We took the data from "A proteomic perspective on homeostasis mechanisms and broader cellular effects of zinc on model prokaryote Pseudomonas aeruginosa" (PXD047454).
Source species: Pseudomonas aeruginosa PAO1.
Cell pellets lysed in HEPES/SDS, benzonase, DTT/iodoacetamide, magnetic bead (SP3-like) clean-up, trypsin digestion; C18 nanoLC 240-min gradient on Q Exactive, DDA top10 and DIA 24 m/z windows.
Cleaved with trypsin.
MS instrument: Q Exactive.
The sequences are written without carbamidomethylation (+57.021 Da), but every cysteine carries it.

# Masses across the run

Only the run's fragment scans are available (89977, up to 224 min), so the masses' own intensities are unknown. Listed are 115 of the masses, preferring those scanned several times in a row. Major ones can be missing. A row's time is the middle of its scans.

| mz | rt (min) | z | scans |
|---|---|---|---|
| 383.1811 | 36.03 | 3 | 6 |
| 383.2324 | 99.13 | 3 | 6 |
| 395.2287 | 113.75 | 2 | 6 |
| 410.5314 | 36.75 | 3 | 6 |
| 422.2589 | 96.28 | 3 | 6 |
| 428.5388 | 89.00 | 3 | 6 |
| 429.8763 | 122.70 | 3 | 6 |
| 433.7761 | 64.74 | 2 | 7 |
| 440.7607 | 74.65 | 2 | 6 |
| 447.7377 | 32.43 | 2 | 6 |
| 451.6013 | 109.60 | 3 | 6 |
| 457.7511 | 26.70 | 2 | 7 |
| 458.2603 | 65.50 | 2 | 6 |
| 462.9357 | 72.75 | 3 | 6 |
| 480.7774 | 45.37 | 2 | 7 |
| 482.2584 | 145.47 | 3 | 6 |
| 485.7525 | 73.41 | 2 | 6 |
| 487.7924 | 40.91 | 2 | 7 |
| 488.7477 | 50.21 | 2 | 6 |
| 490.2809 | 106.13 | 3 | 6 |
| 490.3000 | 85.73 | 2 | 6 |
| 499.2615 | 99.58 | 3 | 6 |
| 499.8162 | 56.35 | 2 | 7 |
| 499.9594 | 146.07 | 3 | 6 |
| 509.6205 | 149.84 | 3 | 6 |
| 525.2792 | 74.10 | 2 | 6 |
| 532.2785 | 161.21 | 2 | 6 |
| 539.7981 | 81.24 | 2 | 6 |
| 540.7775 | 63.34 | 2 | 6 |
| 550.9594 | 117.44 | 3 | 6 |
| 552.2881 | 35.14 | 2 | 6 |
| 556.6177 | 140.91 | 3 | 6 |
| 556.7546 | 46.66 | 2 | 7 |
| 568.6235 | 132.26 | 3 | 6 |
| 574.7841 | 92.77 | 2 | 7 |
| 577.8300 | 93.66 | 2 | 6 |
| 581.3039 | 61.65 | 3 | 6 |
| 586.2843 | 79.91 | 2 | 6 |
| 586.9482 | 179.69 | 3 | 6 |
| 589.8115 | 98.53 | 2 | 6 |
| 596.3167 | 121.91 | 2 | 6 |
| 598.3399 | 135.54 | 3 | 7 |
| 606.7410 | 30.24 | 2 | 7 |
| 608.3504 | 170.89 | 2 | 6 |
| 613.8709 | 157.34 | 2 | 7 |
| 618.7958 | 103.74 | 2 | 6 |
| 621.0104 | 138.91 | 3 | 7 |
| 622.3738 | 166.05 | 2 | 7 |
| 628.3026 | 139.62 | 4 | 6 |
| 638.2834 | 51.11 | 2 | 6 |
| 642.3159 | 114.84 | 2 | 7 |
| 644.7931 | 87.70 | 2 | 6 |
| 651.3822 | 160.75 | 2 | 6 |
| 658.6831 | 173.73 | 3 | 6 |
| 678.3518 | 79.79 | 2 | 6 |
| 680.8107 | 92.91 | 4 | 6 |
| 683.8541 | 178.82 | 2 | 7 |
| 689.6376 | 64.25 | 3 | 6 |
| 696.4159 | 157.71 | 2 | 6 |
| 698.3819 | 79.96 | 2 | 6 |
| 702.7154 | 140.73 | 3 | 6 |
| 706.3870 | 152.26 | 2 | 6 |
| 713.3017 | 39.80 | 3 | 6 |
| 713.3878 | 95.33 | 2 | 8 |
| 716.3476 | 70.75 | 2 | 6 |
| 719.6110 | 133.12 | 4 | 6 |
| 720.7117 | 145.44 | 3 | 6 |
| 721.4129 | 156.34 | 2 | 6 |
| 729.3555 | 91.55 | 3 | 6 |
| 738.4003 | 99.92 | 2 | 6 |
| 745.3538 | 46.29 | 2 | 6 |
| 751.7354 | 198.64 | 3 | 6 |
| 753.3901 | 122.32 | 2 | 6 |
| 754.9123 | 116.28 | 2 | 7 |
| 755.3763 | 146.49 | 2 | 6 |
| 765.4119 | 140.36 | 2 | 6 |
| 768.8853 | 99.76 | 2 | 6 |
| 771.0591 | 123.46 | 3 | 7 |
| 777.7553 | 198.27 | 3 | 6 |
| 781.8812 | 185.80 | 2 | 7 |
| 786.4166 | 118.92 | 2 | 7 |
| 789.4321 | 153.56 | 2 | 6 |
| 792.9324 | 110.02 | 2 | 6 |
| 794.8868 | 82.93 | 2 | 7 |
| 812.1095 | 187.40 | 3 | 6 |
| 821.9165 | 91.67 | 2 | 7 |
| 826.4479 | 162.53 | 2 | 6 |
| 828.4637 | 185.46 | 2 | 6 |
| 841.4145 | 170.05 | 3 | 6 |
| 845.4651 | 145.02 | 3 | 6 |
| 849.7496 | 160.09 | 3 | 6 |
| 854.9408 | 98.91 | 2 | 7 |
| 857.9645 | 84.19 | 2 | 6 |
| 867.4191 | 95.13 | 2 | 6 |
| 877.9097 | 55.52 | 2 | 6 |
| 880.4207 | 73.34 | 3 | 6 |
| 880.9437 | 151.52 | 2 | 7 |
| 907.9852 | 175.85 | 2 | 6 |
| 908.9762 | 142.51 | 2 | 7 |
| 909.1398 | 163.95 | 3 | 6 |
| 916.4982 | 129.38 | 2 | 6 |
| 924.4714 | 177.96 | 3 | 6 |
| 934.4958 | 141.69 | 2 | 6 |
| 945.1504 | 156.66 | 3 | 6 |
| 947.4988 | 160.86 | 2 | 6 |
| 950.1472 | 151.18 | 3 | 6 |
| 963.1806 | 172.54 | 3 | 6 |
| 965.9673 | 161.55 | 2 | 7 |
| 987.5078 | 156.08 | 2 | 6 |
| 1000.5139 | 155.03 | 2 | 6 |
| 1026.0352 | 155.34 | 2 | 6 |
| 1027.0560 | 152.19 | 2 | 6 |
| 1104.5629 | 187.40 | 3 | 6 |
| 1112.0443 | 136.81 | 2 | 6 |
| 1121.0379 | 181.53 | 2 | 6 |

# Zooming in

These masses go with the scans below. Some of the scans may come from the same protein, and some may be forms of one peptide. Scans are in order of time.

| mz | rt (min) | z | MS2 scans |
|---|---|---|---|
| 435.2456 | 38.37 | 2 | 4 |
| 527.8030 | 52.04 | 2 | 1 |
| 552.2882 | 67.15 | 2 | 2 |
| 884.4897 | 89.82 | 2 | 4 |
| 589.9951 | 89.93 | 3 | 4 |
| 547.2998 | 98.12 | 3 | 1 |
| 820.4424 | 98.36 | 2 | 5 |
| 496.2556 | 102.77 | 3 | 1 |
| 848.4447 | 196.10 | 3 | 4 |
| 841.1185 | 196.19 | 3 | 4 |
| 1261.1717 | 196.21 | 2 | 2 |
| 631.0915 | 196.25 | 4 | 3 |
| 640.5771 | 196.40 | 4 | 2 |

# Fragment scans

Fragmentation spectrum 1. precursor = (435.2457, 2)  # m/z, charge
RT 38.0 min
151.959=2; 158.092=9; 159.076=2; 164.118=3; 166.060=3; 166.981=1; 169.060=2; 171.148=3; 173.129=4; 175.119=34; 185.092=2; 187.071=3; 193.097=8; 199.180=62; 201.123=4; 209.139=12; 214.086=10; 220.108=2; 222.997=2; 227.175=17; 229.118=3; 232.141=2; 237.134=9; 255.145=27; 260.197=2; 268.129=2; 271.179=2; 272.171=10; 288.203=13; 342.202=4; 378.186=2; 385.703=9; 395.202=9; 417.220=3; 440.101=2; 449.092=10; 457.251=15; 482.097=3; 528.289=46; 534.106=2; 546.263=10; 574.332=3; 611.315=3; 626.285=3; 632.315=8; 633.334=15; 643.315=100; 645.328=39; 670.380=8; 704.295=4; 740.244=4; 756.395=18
Likeliest peptide: LLDAGQPR
Certainty: 0.99
Could also be: none
Protein: P-type Cu(2+) transporter (PA3920, Q9HX93)
Annotated peaks: 643.315 is y6 | 199.180 is a2 | 528.289 is y5 | 175.119 is y1 | 255.145 is y2-NH3 | 756.395 is y7 | 227.175 is b2 | 457.251 is y4 | 272.171 is y2 | 158.092 is y1-NH3 | 201.123 is internal-LD-CO | 342.202 is b3 | 187.071 is internal-DA | 229.118 is internal-LD | 626.285 is y6-NH3 | 159.076 is internal-DA-CO

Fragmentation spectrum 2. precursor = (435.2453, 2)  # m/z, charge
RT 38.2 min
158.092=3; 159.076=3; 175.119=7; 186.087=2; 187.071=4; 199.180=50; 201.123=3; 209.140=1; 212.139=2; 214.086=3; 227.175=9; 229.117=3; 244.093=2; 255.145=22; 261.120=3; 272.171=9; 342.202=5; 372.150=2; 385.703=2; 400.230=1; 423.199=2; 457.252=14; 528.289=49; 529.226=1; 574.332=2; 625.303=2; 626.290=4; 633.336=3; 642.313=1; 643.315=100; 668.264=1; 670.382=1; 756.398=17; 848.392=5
The same precursor as scan 1 and at about the same time. Shared peaks include that scan's b2, b3, y1, y2, y4, y5, y6 and y7.
Likeliest peptide: LLDAGQPR
Certainty: 0.99
Could also be: none
Protein: P-type Cu(2+) transporter (PA3920, Q9HX93)
Annotated peaks: 643.315 is y6 | 199.180 is a2 | 528.289 is y5 | 255.145 is y2-NH3 | 756.398 is y7 | 457.252 is y4 | 272.171 is y2 | 227.175 is b2 | 175.119 is y1 | 342.202 is b3 | 187.071 is internal-DA | 626.290 is y6-NH3 | 201.123 is internal-LD-CO | 158.092 is y1-NH3 | 229.117 is internal-LD | 159.076 is internal-DA-CO | 372.150 is internal-DAGQ | 625.303 is y6-H2O | 244.093 is internal-DAG | 186.087 is internal-GQ | 400.230 is y3

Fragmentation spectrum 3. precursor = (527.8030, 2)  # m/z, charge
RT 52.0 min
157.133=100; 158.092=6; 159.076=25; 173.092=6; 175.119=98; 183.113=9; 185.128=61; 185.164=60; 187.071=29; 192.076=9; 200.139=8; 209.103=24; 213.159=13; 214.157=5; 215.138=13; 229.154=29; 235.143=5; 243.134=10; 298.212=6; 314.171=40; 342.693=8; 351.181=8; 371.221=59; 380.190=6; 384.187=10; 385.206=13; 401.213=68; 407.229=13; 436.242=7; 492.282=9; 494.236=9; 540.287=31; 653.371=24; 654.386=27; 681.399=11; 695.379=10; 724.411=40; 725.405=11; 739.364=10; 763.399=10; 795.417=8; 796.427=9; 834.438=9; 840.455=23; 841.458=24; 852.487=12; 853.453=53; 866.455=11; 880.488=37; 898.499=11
Likeliest peptide: ALEALRPER
Certainty: 0.99
Could also be: none
Protein: P-type Cu(2+) transporter (PA3920, Q9HX93)
Annotated peaks: 157.133 is a2 | 175.119 is y1 | 401.213 is y3 | 185.128 is b2 | 371.221 is y6²⁺ | 853.453 is y7-NH3 | 314.171 is b3 | 724.411 is y6-NH3 | 880.488 is b8 | 540.287 is y4-NH3 | 654.386 is b6 | 653.371 is y5-NH3 | 215.138 is internal-LE-CO | 385.206 is b4 | 852.487 is a8 | 384.187 is y3-NH3 | 243.134 is internal-LE | 492.282 is y8²⁺ | 158.092 is y1-NH3

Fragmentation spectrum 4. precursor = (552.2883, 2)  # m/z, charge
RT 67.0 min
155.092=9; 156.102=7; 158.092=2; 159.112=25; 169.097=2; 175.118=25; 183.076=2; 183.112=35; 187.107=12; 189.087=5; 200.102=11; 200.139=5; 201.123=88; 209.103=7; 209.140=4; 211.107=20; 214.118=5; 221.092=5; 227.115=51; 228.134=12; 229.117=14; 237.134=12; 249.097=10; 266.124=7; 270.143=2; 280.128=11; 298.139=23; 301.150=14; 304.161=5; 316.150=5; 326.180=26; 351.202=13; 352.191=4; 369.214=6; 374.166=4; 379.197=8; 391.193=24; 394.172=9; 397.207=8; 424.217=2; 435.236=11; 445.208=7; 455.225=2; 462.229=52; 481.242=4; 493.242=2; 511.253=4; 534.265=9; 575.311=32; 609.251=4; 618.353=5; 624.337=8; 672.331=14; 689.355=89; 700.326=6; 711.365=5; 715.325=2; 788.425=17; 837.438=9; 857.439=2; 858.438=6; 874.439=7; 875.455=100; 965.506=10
Likeliest peptide: EVSVNLASER
Certainty: 0.99
Could also be: none
Protein: P-type Cu(2+) transporter (PA3920, Q9HX93)
Annotated peaks: 875.455 is y8 | 689.355 is y6 | 201.123 is a2 | 462.229 is y4 | 575.311 is y5 | 159.112 is internal-VS-CO | 175.118 is y1 | 391.193 is y3 | 298.139 is b3-H2O | 211.107 is b2-H2O | 788.425 is y7 | 229.117 is b2 | 672.331 is y6-NH3 | 301.150 is internal-SVN | 228.134 is internal-NL | 187.107 is internal-VS | 624.337 is b6-H2O | 397.207 is b4-H2O | 304.161 is y2 | 200.139 is internal-NL-CO | 214.118 is internal-VN | 316.150 is b3 | 374.166 is y3-NH3 | 511.253 is b5-H2O | 158.092 is y1-NH3 | 857.439 is y8-H2O | 169.097 is internal-VS-H2O

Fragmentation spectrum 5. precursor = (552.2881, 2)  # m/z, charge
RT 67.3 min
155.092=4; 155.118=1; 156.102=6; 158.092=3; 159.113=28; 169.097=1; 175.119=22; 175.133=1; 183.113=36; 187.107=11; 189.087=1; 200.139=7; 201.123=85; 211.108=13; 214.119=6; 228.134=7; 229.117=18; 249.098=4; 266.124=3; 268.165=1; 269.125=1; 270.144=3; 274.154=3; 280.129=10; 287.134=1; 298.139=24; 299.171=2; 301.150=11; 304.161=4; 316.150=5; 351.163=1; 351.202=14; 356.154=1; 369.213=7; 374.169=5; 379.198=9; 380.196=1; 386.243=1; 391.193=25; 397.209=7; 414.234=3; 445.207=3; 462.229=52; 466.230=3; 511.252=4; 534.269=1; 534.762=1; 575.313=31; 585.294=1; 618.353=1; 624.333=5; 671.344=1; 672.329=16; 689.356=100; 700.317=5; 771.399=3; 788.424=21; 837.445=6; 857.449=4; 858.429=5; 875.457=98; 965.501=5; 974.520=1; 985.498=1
Same precursor as scan 4 and at about the same time. The peaks in common include that scan's y1, y2, y3, y4, y5, y6, y7 and y8.
Likeliest peptide: EVSVNLASER
Certainty: 0.99
Could also be: none
Protein: P-type Cu(2+) transporter (PA3920, Q9HX93)
Annotated peaks: 689.356 is y6 | 875.457 is y8 | 201.123 is a2 | 462.229 is y4 | 575.313 is y5 | 159.113 is internal-VS-CO | 391.193 is y3 | 298.139 is b3-H2O | 175.119 is y1 | 788.424 is y7 | 229.117 is b2 | 672.329 is y6-NH3 | 211.108 is b2-H2O | 187.107 is internal-VS | 301.150 is internal-SVN | 228.134 is internal-NL | 200.139 is internal-NL-CO | 397.209 is b4-H2O | 214.119 is internal-VN | 624.333 is b6-H2O | 316.150 is b3 | 374.169 is y3-NH3 | 858.429 is y8-NH3 | 511.252 is b5-H2O | 857.449 is y8-H2O | 304.161 is y2 | 158.092 is y1-NH3 | 445.207 is y4-NH3 | 414.234 is internal-SVNL | 771.399 is y7-NH3 | 299.171 is internal-NLA | 287.134 is y2-NH3 | 169.097 is internal-VS-H2O | 671.344 is y6-H2O | 974.520 is y9

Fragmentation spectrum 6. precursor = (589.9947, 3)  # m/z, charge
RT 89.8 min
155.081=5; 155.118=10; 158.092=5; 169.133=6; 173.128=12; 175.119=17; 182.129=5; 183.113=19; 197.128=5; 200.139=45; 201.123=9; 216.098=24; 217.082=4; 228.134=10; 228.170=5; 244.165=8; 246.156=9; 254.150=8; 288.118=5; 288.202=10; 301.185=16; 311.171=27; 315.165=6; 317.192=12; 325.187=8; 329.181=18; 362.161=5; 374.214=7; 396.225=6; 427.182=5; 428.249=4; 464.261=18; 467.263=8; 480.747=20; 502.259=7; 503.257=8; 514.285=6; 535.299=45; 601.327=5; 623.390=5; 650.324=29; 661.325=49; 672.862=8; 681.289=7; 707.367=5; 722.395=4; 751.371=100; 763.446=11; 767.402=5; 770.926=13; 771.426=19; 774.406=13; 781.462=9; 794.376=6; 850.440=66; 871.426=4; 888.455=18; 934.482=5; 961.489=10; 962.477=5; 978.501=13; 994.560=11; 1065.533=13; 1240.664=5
Likeliest peptide: KVPGVAAASVNLASEQAR
Certainty: 0.99
Could also be: none
Protein: P-type Cu(2+) transporter (PA3920, Q9HX93)
Annotated peaks: 661.325 is y6 | 183.113 is b4-NH3²⁺ | 888.455 is y8 | 329.181 is internal-AASV | 175.119 is y1 | 774.406 is y7 | 763.446 is b9-H2O | 994.560 is b11 | 228.134 is internal-GVA | 246.156 is y2 | 781.462 is b9 | 467.263 is internal-PGVAAA | 254.150 is internal-VPG | 325.187 is internal-PGVA | 503.257 is y4 | 374.214 is y3 | 396.225 is internal-PGVAA | 158.092 is y1-NH3 | 623.390 is b7 | 288.118 is internal-ASE | 228.170 is b2 | 871.426 is y8-NH3

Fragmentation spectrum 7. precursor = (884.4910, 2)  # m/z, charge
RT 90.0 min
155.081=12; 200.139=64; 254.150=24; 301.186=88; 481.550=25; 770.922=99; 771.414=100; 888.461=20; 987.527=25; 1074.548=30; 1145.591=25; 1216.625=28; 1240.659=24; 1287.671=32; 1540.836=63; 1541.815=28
Likeliest peptide: KVPGVAAASVNLASEQAR
Certainty: 0.90
Could also be: none
Protein: P-type Cu(2+) transporter (PA3920, Q9HX93)
Annotated peaks: 770.922 is y16²⁺ | 1540.836 is y16 | 1287.671 is y13 | 1074.548 is y10 | 1216.625 is y12 | 987.527 is y9 | 1145.591 is y11 | 254.150 is internal-VPG | 888.461 is y8 | 155.081 is internal-PG

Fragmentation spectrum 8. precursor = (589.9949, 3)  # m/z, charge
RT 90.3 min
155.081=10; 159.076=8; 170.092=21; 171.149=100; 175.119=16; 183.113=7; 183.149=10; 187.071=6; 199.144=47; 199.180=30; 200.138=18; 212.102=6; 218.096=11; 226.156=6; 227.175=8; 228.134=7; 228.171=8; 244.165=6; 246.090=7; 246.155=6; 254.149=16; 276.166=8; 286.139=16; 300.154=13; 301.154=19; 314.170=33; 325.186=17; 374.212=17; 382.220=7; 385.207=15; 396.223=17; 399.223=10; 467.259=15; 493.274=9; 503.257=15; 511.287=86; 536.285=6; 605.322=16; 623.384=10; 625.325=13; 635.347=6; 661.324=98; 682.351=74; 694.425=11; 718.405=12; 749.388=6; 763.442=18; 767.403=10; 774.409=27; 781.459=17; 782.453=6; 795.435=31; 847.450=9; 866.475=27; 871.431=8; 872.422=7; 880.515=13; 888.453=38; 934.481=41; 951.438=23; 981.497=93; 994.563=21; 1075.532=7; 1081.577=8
The same precursor as scan 6. Recurring here: scan 6's b11, y1, y2, y3, y4, y6, y7 and y8.
Likeliest peptide: KVPGVAAASVNLASEQAR
Certainty: 0.99
Could also be: none
Protein: P-type Cu(2+) transporter (PA3920, Q9HX93)
Annotated peaks: 661.324 is y6 | 888.453 is y8 | 774.409 is y7 | 994.563 is b11 | 763.442 is b9-H2O | 781.459 is b9 | 325.186 is internal-PGVA | 374.212 is y3 | 396.223 is internal-PGVAA | 254.149 is internal-VPG | 175.119 is y1 | 467.259 is internal-PGVAAA | 503.257 is y4 | 880.515 is b10 | 694.425 is b8 | 623.384 is b7 | 871.431 is y8-NH3 | 228.171 is b2 | 228.134 is internal-GVA | 183.113 is b4-NH3²⁺ | 246.155 is y2

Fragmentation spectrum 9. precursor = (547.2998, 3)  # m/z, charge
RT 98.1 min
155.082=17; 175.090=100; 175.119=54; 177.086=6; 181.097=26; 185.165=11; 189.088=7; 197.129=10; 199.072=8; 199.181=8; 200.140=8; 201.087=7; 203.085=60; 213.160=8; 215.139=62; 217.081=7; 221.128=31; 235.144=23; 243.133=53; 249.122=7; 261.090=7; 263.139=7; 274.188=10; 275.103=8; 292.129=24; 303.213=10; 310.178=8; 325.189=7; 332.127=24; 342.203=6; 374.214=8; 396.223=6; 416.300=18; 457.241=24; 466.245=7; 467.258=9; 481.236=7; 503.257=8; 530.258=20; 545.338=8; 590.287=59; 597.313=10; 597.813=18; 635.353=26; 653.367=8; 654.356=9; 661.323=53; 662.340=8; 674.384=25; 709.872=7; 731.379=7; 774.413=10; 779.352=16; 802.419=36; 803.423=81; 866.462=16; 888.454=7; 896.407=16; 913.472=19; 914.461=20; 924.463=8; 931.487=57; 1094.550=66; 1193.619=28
Against scan 6, the neutral mass is about 128.08 Da lighter. Shared peaks include scan 6's y1, y3, y4, y6, y7 and y8. Moved by the same mass: that scan's b9 to 653.367 (b8 here), b11 to 866.462 (b10 here).
Likeliest peptide: VPGVAAASVNLASEQAR
Certainty: 0.90
Could also be: none
Protein: P-type Cu(2+) transporter (PA3920, Q9HX93)
Annotated peaks: 590.287 is y5 | 175.119 is y1 | 661.323 is y6 | 635.353 is b8-H2O | 866.462 is b10 | 774.413 is y7 | 197.129 is b2 | 374.214 is y3 | 653.367 is b8 | 503.257 is y4 | 888.454 is y8
Probably mixed in: AMEIVYQEEELKR [z=3] - 203.085 is b2 | 303.213 is y2 | 332.127 is b3 | 416.300 is y3 | 545.338 is y4 | 674.384 is y5 | 803.423 is y6 | 931.487 is y7 | 1094.550 is y8 | 1193.619 is y9

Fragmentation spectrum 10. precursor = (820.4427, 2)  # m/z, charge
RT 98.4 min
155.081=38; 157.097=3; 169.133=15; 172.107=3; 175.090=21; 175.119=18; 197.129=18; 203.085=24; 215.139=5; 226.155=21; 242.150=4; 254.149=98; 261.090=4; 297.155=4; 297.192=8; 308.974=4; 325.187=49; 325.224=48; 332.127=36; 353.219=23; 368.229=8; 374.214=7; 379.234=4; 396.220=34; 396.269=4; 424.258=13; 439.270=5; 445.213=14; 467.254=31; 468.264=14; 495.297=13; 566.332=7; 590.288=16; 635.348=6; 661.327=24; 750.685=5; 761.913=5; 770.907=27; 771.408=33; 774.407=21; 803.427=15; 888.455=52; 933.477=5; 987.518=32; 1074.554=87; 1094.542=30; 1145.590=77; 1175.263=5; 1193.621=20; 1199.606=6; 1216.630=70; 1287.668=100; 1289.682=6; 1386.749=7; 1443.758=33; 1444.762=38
Same neutral mass as scan 9, at another charge and at about the same time. Recurring here: that scan's b2, y1, y3, y5, y6, y7 and y8.
Likeliest peptide: VPGVAAASVNLASEQAR
Certainty: 0.99
Could also be: none
Protein: P-type Cu(2+) transporter (PA3920, Q9HX93)
Annotated peaks: 1287.668 is y13 | 254.149 is b3 | 1074.554 is y10 | 1145.590 is y11 | 1216.630 is y12 | 888.455 is y8 | 325.187 is internal-PGVA | 325.224 is a4 | 1444.762 is y15 iso1 | 155.081 is internal-PG | 771.408 is y16²⁺ iso1 | 1443.758 is y15 | 987.518 is y9 | 770.907 is y16²⁺ | 661.327 is y6 | 353.219 is b4 | 774.407 is y7 | 226.155 is a3 | 197.129 is b2 | 175.119 is y1 | 590.288 is y5 | 169.133 is a2 | 495.297 is b6 | 424.258 is b5 | 374.214 is y3 | 1386.749 is y14 | 566.332 is b7 | 635.348 is b8-H2O | 1199.606 is y12-NH3 | 761.913 is y16-H2O²⁺ | 242.150 is internal-VAA | 157.097 is internal-GV

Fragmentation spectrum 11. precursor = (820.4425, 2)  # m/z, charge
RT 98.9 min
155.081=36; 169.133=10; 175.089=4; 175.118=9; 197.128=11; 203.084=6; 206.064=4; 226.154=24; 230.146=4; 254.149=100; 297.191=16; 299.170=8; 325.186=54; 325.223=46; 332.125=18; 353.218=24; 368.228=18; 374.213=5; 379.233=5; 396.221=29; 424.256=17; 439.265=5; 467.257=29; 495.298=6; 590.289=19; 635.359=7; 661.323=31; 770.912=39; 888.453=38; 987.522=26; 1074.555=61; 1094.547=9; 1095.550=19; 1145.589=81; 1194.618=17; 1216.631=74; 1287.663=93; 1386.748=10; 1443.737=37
Same precursor as scan 10. Shared peaks include that scan's y9, y10, y11, y12, y13, y14, y15 and y16²⁺.
Likeliest peptide: VPGVAAASVNLASEQAR
Certainty: 0.99
Could also be: none
Protein: P-type Cu(2+) transporter (PA3920, Q9HX93)
Annotated peaks: 254.149 is b3 | 1287.663 is y13 | 1145.589 is y11 | 1216.631 is y12 | 1074.555 is y10 | 325.186 is internal-PGVA | 325.223 is a4 | 770.912 is y16²⁺ | 888.453 is y8 | 1443.737 is y15 | 155.081 is internal-PG | 661.323 is y6 | 396.221 is internal-PGVAA | 987.522 is y9 | 353.218 is b4 | 226.154 is a3 | 590.289 is y5 | 424.256 is b5 | 197.128 is b2 | 169.133 is a2 | 1386.748 is y14 | 175.118 is y1 | 299.170 is internal-NLA | 635.359 is b8-H2O | 495.298 is b6 | 374.213 is y3

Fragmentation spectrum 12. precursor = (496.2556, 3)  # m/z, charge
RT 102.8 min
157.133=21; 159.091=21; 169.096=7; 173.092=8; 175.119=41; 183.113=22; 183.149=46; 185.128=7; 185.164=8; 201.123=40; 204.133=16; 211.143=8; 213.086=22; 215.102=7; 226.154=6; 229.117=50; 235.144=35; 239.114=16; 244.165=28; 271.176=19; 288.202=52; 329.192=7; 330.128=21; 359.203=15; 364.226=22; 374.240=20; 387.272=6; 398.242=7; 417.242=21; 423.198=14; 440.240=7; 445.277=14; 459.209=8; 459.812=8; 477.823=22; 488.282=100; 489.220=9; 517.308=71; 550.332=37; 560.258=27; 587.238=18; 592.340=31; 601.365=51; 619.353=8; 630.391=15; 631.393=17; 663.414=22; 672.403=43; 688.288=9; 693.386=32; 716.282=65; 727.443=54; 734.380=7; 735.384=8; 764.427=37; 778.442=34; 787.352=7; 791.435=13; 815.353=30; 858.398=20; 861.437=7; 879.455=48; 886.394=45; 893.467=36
Likeliest peptide: DGREEEVAIAELR
Certainty: 0.99
Could also be: none
Protein: P-type Cu(2+) transporter (PA3920, Q9HX93)
Annotated peaks: 488.282 is y4 | 716.282 is b6 | 288.202 is y2 | 601.365 is y5 | 886.394 is b8 | 672.403 is y6 | 175.119 is y1 | 815.353 is b7 | 417.242 is y3 | 858.398 is a8 | 271.176 is y2-NH3 | 587.238 is b5 | 688.288 is a6 | 787.352 is a7

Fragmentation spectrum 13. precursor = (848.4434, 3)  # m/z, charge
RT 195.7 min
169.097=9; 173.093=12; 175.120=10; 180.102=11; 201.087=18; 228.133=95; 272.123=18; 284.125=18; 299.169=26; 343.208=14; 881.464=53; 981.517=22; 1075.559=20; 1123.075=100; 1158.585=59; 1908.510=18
Likeliest peptide: VQAPADSLPALVAAVEQAGYQVPAR and a sodium ion in place of a proton (+21.982 Da), position not fixed by the fragments
Certainty: 0.40
Could also be: something else, 0.60
Protein: P-type Cu(2+) transporter (PA3920, Q9HX93), if the peptide is right
Annotated peaks: 1123.075 is y22²⁺ | 228.133 is b2 | 1158.585 is y23²⁺ | 881.464 is y17²⁺ | 299.169 is b3 | 981.517 is y19²⁺ | 284.125 is internal-PAD | 343.208 is y3 | 175.120 is y1 | 169.097 is internal-AP

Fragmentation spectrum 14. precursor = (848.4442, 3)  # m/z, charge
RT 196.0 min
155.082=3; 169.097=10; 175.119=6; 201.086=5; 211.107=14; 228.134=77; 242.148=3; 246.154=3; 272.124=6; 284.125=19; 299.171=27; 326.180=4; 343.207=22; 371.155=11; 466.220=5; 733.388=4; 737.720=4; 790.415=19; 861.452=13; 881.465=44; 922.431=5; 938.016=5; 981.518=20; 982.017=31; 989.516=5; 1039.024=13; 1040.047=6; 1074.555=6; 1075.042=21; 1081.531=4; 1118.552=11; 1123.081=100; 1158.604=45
Likeliest peptide: VQAPADSLPALVAAVEQAGYQVPAR plus a sodium ion in place of a proton (+21.982 Da), site not determined
Certainty: 0.90
Could also be: none
Protein: P-type Cu(2+) transporter (PA3920, Q9HX93)
Annotated peaks: 1123.081 is y22²⁺ | 228.134 is b2 | 1158.604 is y23²⁺ | 881.465 is y17²⁺ | 982.017 is y19²⁺ iso1 | 299.171 is b3 | 343.207 is y3 | 981.518 is y19²⁺ | 790.415 is y7 | 284.125 is internal-PAD | 211.107 is b2-NH3 | 861.452 is y8 | 1039.024 is y20²⁺ | 371.155 is internal-PADS | 169.097 is internal-AP | 175.119 is y1 | 1074.555 is y21²⁺ | 989.516 is y9 | 938.016 is y18²⁺ | 326.180 is y3-NH3 | 733.388 is y6 | 246.154 is y2 | 242.148 is internal-VAA

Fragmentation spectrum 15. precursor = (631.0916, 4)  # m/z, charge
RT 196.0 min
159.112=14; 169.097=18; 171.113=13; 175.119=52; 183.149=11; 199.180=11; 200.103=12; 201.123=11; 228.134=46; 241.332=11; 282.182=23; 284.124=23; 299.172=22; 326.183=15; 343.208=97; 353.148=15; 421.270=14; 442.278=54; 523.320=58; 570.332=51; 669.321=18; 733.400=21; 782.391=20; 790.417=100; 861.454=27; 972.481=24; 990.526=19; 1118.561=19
Against scan 14, this peptide measures about 21.97 Da lighter. Recurring here: scan 14's b2, b3, y1, y3, y6, y7 and y8.
Likeliest peptide: VQAPADSLPALVAAVEQAGYQVPAR
Certainty: 0.99
Could also be: none
Protein: P-type Cu(2+) transporter (PA3920, Q9HX93)
Annotated peaks: 790.417 is y7 | 343.208 is y3 | 523.320 is internal-PALVAA | 442.278 is y4 | 175.119 is y1 | 570.332 is y5 | 228.134 is b2 | 861.454 is y8 | 972.481 is y9-NH3 | 284.124 is internal-PAD | 282.182 is internal-LPA | 299.172 is b3 | 733.400 is y6 | 782.391 is b8 | 1118.561 is y10 | 169.097 is internal-AP | 669.321 is b7 | 326.183 is y3-NH3 | 171.113 is internal-VA | 200.103 is internal-QA | 201.123 is internal-SL

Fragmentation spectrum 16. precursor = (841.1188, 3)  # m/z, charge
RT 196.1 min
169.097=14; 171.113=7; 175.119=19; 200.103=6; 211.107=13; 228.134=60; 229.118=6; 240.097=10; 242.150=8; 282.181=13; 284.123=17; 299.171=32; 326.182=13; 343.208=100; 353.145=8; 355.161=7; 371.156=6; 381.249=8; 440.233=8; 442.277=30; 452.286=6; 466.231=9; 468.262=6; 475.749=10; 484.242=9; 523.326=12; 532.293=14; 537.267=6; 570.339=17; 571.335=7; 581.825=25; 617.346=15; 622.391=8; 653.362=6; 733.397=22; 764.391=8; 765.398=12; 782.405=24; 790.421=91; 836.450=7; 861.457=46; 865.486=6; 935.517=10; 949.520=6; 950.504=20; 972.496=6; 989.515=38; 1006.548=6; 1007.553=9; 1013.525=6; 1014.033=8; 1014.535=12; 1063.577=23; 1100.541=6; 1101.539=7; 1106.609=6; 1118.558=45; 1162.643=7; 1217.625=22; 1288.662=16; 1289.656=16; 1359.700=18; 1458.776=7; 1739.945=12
The same neutral mass as scan 15, at another charge and at about the same time. Shared peaks include that scan's y1, y3, y4, y5, y6, y7, y8 and y10.
Likeliest peptide: VQAPADSLPALVAAVEQAGYQVPAR
Certainty: 0.99
Could also be: none
Protein: P-type Cu(2+) transporter (PA3920, Q9HX93)
Annotated peaks: 343.208 is y3 | 790.421 is y7 | 228.134 is b2 | 861.457 is y8 | 1118.558 is y10 | 989.515 is y9 | 299.171 is b3 | 442.277 is y4 | 782.405 is b8 | 1063.577 is b11 | 1217.625 is y11 | 733.397 is y6 | 175.119 is y1 | 1359.700 is y13 | 284.123 is internal-PAD | 570.339 is y5 | 1289.656 is y12 iso1 | 1288.662 is y12 | 169.097 is internal-AP | 282.181 is internal-LPA | 211.107 is b2-NH3 | 326.182 is y3-NH3 | 523.326 is internal-PALVAA | 1739.945 is y17 | 484.242 is internal-PADSL | 242.150 is internal-VAA | 381.249 is internal-PALV | 764.391 is b8-H2O | 1458.776 is y14 | 171.113 is internal-VA | 1101.539 is y10-NH3 | 1162.643 is b12 | 355.161 is internal-APAD | 200.103 is internal-QA | 229.118 is internal-VE | 972.496 is y9-NH3 | 452.286 is internal-PALVA | 371.156 is internal-PADS | 1100.541 is y10-H2O

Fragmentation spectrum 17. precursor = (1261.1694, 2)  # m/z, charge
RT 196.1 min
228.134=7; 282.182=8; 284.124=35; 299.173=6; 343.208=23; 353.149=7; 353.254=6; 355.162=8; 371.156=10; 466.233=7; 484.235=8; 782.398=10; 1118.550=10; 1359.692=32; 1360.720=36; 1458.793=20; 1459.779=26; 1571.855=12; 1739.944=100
Same neutral mass as scan 16, in a different charge state and at about the same time. The peaks in common include scan 16's b2, b3, b8, y3, y10, y13, y14 and y17.
Likeliest peptide: VQAPADSLPALVAAVEQAGYQVPAR
Certainty: 0.90
Could also be: none
Protein: P-type Cu(2+) transporter (PA3920, Q9HX93)
Annotated peaks: 1739.944 is y17 | 284.124 is internal-PAD | 1359.692 is y13 | 343.208 is y3 | 1458.793 is y14 | 1571.855 is y15 | 1118.550 is y10 | 782.398 is b8 | 371.156 is internal-PADS | 282.182 is internal-LPA | 355.162 is internal-APAD | 228.134 is b2 | 299.173 is b3

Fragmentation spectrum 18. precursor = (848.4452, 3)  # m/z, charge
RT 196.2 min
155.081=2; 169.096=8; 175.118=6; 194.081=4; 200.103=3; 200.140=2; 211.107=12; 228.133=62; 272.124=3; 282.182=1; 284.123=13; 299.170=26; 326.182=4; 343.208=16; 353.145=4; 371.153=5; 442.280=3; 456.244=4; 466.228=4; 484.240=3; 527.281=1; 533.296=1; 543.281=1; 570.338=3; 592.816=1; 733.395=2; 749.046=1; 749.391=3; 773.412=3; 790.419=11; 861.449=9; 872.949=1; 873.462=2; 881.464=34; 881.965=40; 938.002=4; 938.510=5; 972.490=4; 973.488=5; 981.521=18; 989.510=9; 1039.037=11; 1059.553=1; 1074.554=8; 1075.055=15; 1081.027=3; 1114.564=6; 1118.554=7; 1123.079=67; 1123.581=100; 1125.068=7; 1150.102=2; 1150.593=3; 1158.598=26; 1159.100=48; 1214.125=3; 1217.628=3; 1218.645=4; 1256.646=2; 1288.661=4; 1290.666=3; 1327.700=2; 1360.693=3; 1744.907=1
Likeliest peptide: none found

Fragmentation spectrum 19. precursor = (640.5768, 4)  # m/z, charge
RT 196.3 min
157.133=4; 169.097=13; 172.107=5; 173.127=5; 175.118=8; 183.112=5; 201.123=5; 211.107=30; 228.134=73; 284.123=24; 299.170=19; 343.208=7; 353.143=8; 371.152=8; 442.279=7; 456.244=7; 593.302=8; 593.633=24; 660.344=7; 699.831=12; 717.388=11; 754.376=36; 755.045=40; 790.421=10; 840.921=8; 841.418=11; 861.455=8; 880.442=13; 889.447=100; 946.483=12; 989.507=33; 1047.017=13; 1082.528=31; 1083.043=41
Compared with scan 15, this peptide measures about 37.94 Da heavier. The peaks in common include scan 15's b2, b3, y1, y3, y4, y7 and y8.
Likeliest peptide: VQAPADSLPALVAAVEQAGYQVPAR plus a calcium ion in place of two protons (+37.947 Da), site not determined
Certainty: 0.90
Could also be: none
Protein: P-type Cu(2+) transporter (PA3920, Q9HX93)
Annotated peaks: 889.447 is y17²⁺ | 228.134 is b2 | 989.507 is y9 | 1082.528 is y21²⁺ | 211.107 is b2-NH3 | 284.123 is internal-PAD | 299.170 is b3 | 169.097 is internal-AP | 1047.017 is y20²⁺ | 880.442 is y17-H2O²⁺ | 841.418 is y16²⁺ iso1 | 790.421 is y7 | 840.921 is y16²⁺ | 175.118 is y1 | 861.455 is y8 | 371.152 is internal-PADS | 343.208 is y3 | 442.279 is y4 | 172.107 is y3²⁺ | 201.123 is internal-SL | 173.127 is internal-SL-CO | 183.112 is internal-SL-H2O

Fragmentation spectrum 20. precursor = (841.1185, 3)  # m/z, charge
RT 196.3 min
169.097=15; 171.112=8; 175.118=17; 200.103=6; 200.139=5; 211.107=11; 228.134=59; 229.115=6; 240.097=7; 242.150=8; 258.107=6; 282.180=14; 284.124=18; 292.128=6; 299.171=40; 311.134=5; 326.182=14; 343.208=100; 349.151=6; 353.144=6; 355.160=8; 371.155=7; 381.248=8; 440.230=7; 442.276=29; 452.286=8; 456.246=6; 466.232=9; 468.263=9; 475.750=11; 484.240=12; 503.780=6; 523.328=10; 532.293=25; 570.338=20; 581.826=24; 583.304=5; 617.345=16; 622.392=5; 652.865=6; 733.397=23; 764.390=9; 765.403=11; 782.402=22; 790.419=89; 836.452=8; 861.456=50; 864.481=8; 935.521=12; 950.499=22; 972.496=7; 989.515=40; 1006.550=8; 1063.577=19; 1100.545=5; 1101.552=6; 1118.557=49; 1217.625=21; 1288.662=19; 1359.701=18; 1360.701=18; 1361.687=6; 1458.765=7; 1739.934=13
Same precursor as scan 16 and at about the same time. The peaks in common include that scan's y8, y9, y10, y11, y12, y13, y14 and y17.
Likeliest peptide: VQAPADSLPALVAAVEQAGYQVPAR
Certainty: 0.99
Could also be: none
Protein: P-type Cu(2+) transporter (PA3920, Q9HX93)
Annotated peaks: 343.208 is y3 | 790.419 is y7 | 228.134 is b2 | 861.456 is y8 | 1118.557 is y10 | 299.171 is b3 | 989.515 is y9 | 442.276 is y4 | 733.397 is y6 | 782.402 is b8 | 950.499 is b10 | 1217.625 is y11 | 570.338 is y5 | 1063.577 is b11 | 1288.662 is y12 | 1360.701 is y13 iso1 | 1359.701 is y13 | 284.124 is internal-PAD | 175.118 is y1 | 169.097 is internal-AP | 326.182 is y3-NH3 | 282.180 is internal-LPA | 1739.934 is y17 | 484.240 is internal-PADSL | 211.107 is b2-NH3 | 765.403 is y23³⁺ | 764.390 is b8-H2O | 242.150 is internal-VAA | 171.112 is internal-VA | 381.248 is internal-PALV | 452.286 is internal-PALVA | 355.160 is internal-APAD | 371.155 is internal-PADS | 972.496 is y9-NH3 | 240.097 is internal-EQ-H2O | 1458.765 is y14 | 258.107 is internal-EQ | 292.128 is internal-YQ | 1101.552 is y10-H2O iso1 | 229.115 is internal-VE | 349.151 is internal-GYQ | 200.103 is internal-QA | 1100.545 is y10-H2O | 200.139 is a2

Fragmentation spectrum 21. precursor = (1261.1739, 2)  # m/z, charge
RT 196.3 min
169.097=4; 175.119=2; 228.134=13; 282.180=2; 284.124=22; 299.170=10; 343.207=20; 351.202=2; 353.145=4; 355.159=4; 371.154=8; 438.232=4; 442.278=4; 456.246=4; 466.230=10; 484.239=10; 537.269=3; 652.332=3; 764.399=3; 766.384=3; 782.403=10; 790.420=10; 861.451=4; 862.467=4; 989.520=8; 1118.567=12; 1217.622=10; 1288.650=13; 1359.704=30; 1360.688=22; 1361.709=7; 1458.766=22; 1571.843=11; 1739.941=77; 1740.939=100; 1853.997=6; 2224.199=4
Same neutral mass as scan 20, at another charge and at about the same time. The peaks in common include that scan's y8, y9, y10, y11, y12, y13, y14 and y17.
Likeliest peptide: VQAPADSLPALVAAVEQAGYQVPAR
Certainty: 0.99
Could also be: none
Protein: P-type Cu(2+) transporter (PA3920, Q9HX93)
Annotated peaks: 1740.939 is y17 iso1 | 1739.941 is y17 | 1359.704 is y13 | 284.124 is internal-PAD | 1458.766 is y14 | 343.207 is y3 | 1288.650 is y12 | 228.134 is b2 | 1118.567 is y10 | 1571.843 is y15 | 299.170 is b3 | 790.420 is y7 | 1217.622 is y11 | 484.239 is internal-PADSL | 782.403 is b8 | 989.520 is y9 | 371.154 is internal-PADS | 355.159 is internal-APAD | 861.451 is y8 | 169.097 is internal-AP | 442.278 is y4 | 764.399 is b8-H2O | 175.119 is y1 | 282.180 is internal-LPA

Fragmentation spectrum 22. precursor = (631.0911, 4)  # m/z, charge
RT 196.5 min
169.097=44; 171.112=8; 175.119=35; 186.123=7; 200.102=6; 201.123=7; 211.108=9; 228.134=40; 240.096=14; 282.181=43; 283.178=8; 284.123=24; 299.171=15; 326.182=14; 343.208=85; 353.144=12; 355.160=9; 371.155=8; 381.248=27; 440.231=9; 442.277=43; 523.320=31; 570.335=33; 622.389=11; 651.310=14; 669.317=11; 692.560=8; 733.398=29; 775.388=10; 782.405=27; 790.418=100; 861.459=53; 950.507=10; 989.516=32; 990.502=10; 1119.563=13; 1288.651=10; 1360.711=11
Same neutral mass as scan 16, at another charge and at about the same time. Shared peaks include that scan's y3, y4, y5, y6, y7, y8, y9 and y12.
Likeliest peptide: VQAPADSLPALVAAVEQAGYQVPAR
Certainty: 0.99
Could also be: none
Protein: P-type Cu(2+) transporter (PA3920, Q9HX93)
Annotated peaks: 790.418 is y7 | 343.208 is y3 | 861.459 is y8 | 169.097 is internal-AP | 282.181 is internal-LPA | 442.277 is y4 | 228.134 is b2 | 175.119 is y1 | 570.335 is y5 | 989.516 is y9 | 523.320 is internal-PALVAA | 733.398 is y6 | 782.405 is b8 | 381.248 is internal-PALV | 284.123 is internal-PAD | 299.171 is b3 | 651.310 is b7-H2O | 326.182 is y3-NH3 | 669.317 is b7 | 1288.651 is y12 | 211.108 is b2-NH3 | 355.160 is internal-APAD | 371.155 is internal-PADS | 171.112 is internal-VA | 201.123 is internal-SL | 200.102 is internal-QA

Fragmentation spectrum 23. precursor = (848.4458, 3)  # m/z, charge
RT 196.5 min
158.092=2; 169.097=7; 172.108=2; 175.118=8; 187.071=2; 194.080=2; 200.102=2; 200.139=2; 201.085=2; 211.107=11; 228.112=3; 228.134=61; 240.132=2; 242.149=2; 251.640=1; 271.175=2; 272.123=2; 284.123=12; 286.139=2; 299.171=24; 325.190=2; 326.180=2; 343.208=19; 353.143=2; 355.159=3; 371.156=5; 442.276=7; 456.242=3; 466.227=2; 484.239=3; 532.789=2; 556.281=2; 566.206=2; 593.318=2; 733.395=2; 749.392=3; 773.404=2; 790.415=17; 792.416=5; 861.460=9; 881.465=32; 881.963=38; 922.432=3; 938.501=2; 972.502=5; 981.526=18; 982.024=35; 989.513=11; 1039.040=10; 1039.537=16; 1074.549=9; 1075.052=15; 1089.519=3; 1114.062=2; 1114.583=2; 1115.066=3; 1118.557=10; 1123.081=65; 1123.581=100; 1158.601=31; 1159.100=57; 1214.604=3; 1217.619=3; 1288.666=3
Likeliest peptide: no confident match

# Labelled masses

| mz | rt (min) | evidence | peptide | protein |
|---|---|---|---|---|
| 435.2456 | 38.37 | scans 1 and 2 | LLDAGQPR | P-type Cu(2+) transporter (Q9HX93) |
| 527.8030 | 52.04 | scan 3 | ALEALRPER | P-type Cu(2+) transporter (Q9HX93) |
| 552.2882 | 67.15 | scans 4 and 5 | EVSVNLASER | P-type Cu(2+) transporter (Q9HX93) |
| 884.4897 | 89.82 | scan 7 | KVPGVAAASVNLASEQAR | P-type Cu(2+) transporter (Q9HX93) |
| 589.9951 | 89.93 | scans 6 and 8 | KVPGVAAASVNLASEQAR | P-type Cu(2+) transporter (Q9HX93) |
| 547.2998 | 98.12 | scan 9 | VPGVAAASVNLASEQAR | P-type Cu(2+) transporter (Q9HX93) |
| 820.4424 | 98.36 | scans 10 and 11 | VPGVAAASVNLASEQAR | P-type Cu(2+) transporter (Q9HX93) |
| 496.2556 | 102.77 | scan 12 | DGREEEVAIAELR | P-type Cu(2+) transporter (Q9HX93) |
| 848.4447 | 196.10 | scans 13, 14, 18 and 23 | VQAPADSLPALVAAVEQAGYQVPAR with a sodium ion in place of a proton (+21.982 Da) (unlocalised) | P-type Cu(2+) transporter (Q9HX93) |
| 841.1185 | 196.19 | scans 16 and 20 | VQAPADSLPALVAAVEQAGYQVPAR | P-type Cu(2+) transporter (Q9HX93) |
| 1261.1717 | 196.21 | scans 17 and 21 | VQAPADSLPALVAAVEQAGYQVPAR | P-type Cu(2+) transporter (Q9HX93) |
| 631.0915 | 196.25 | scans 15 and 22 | VQAPADSLPALVAAVEQAGYQVPAR | P-type Cu(2+) transporter (Q9HX93) |
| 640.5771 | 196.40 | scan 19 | VQAPADSLPALVAAVEQAGYQVPAR with a calcium ion in place of two protons (+37.947 Da); the site is not settled | P-type Cu(2+) transporter (Q9HX93) |

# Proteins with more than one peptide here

- Scans 1, 2, 3, 4, 5, 6, 7, 8, 9, 10, 11, 12, 14, 15, 16, 17, 19, 20, 21 and 22: 7 peptides of P-type Cu(2+) transporter (PA3920, Q9HX93). These scans cover residues 31-73, 103-112, 139-146, 283-291 and 297-309 of its 792 residues. Scan 13 may belong here too.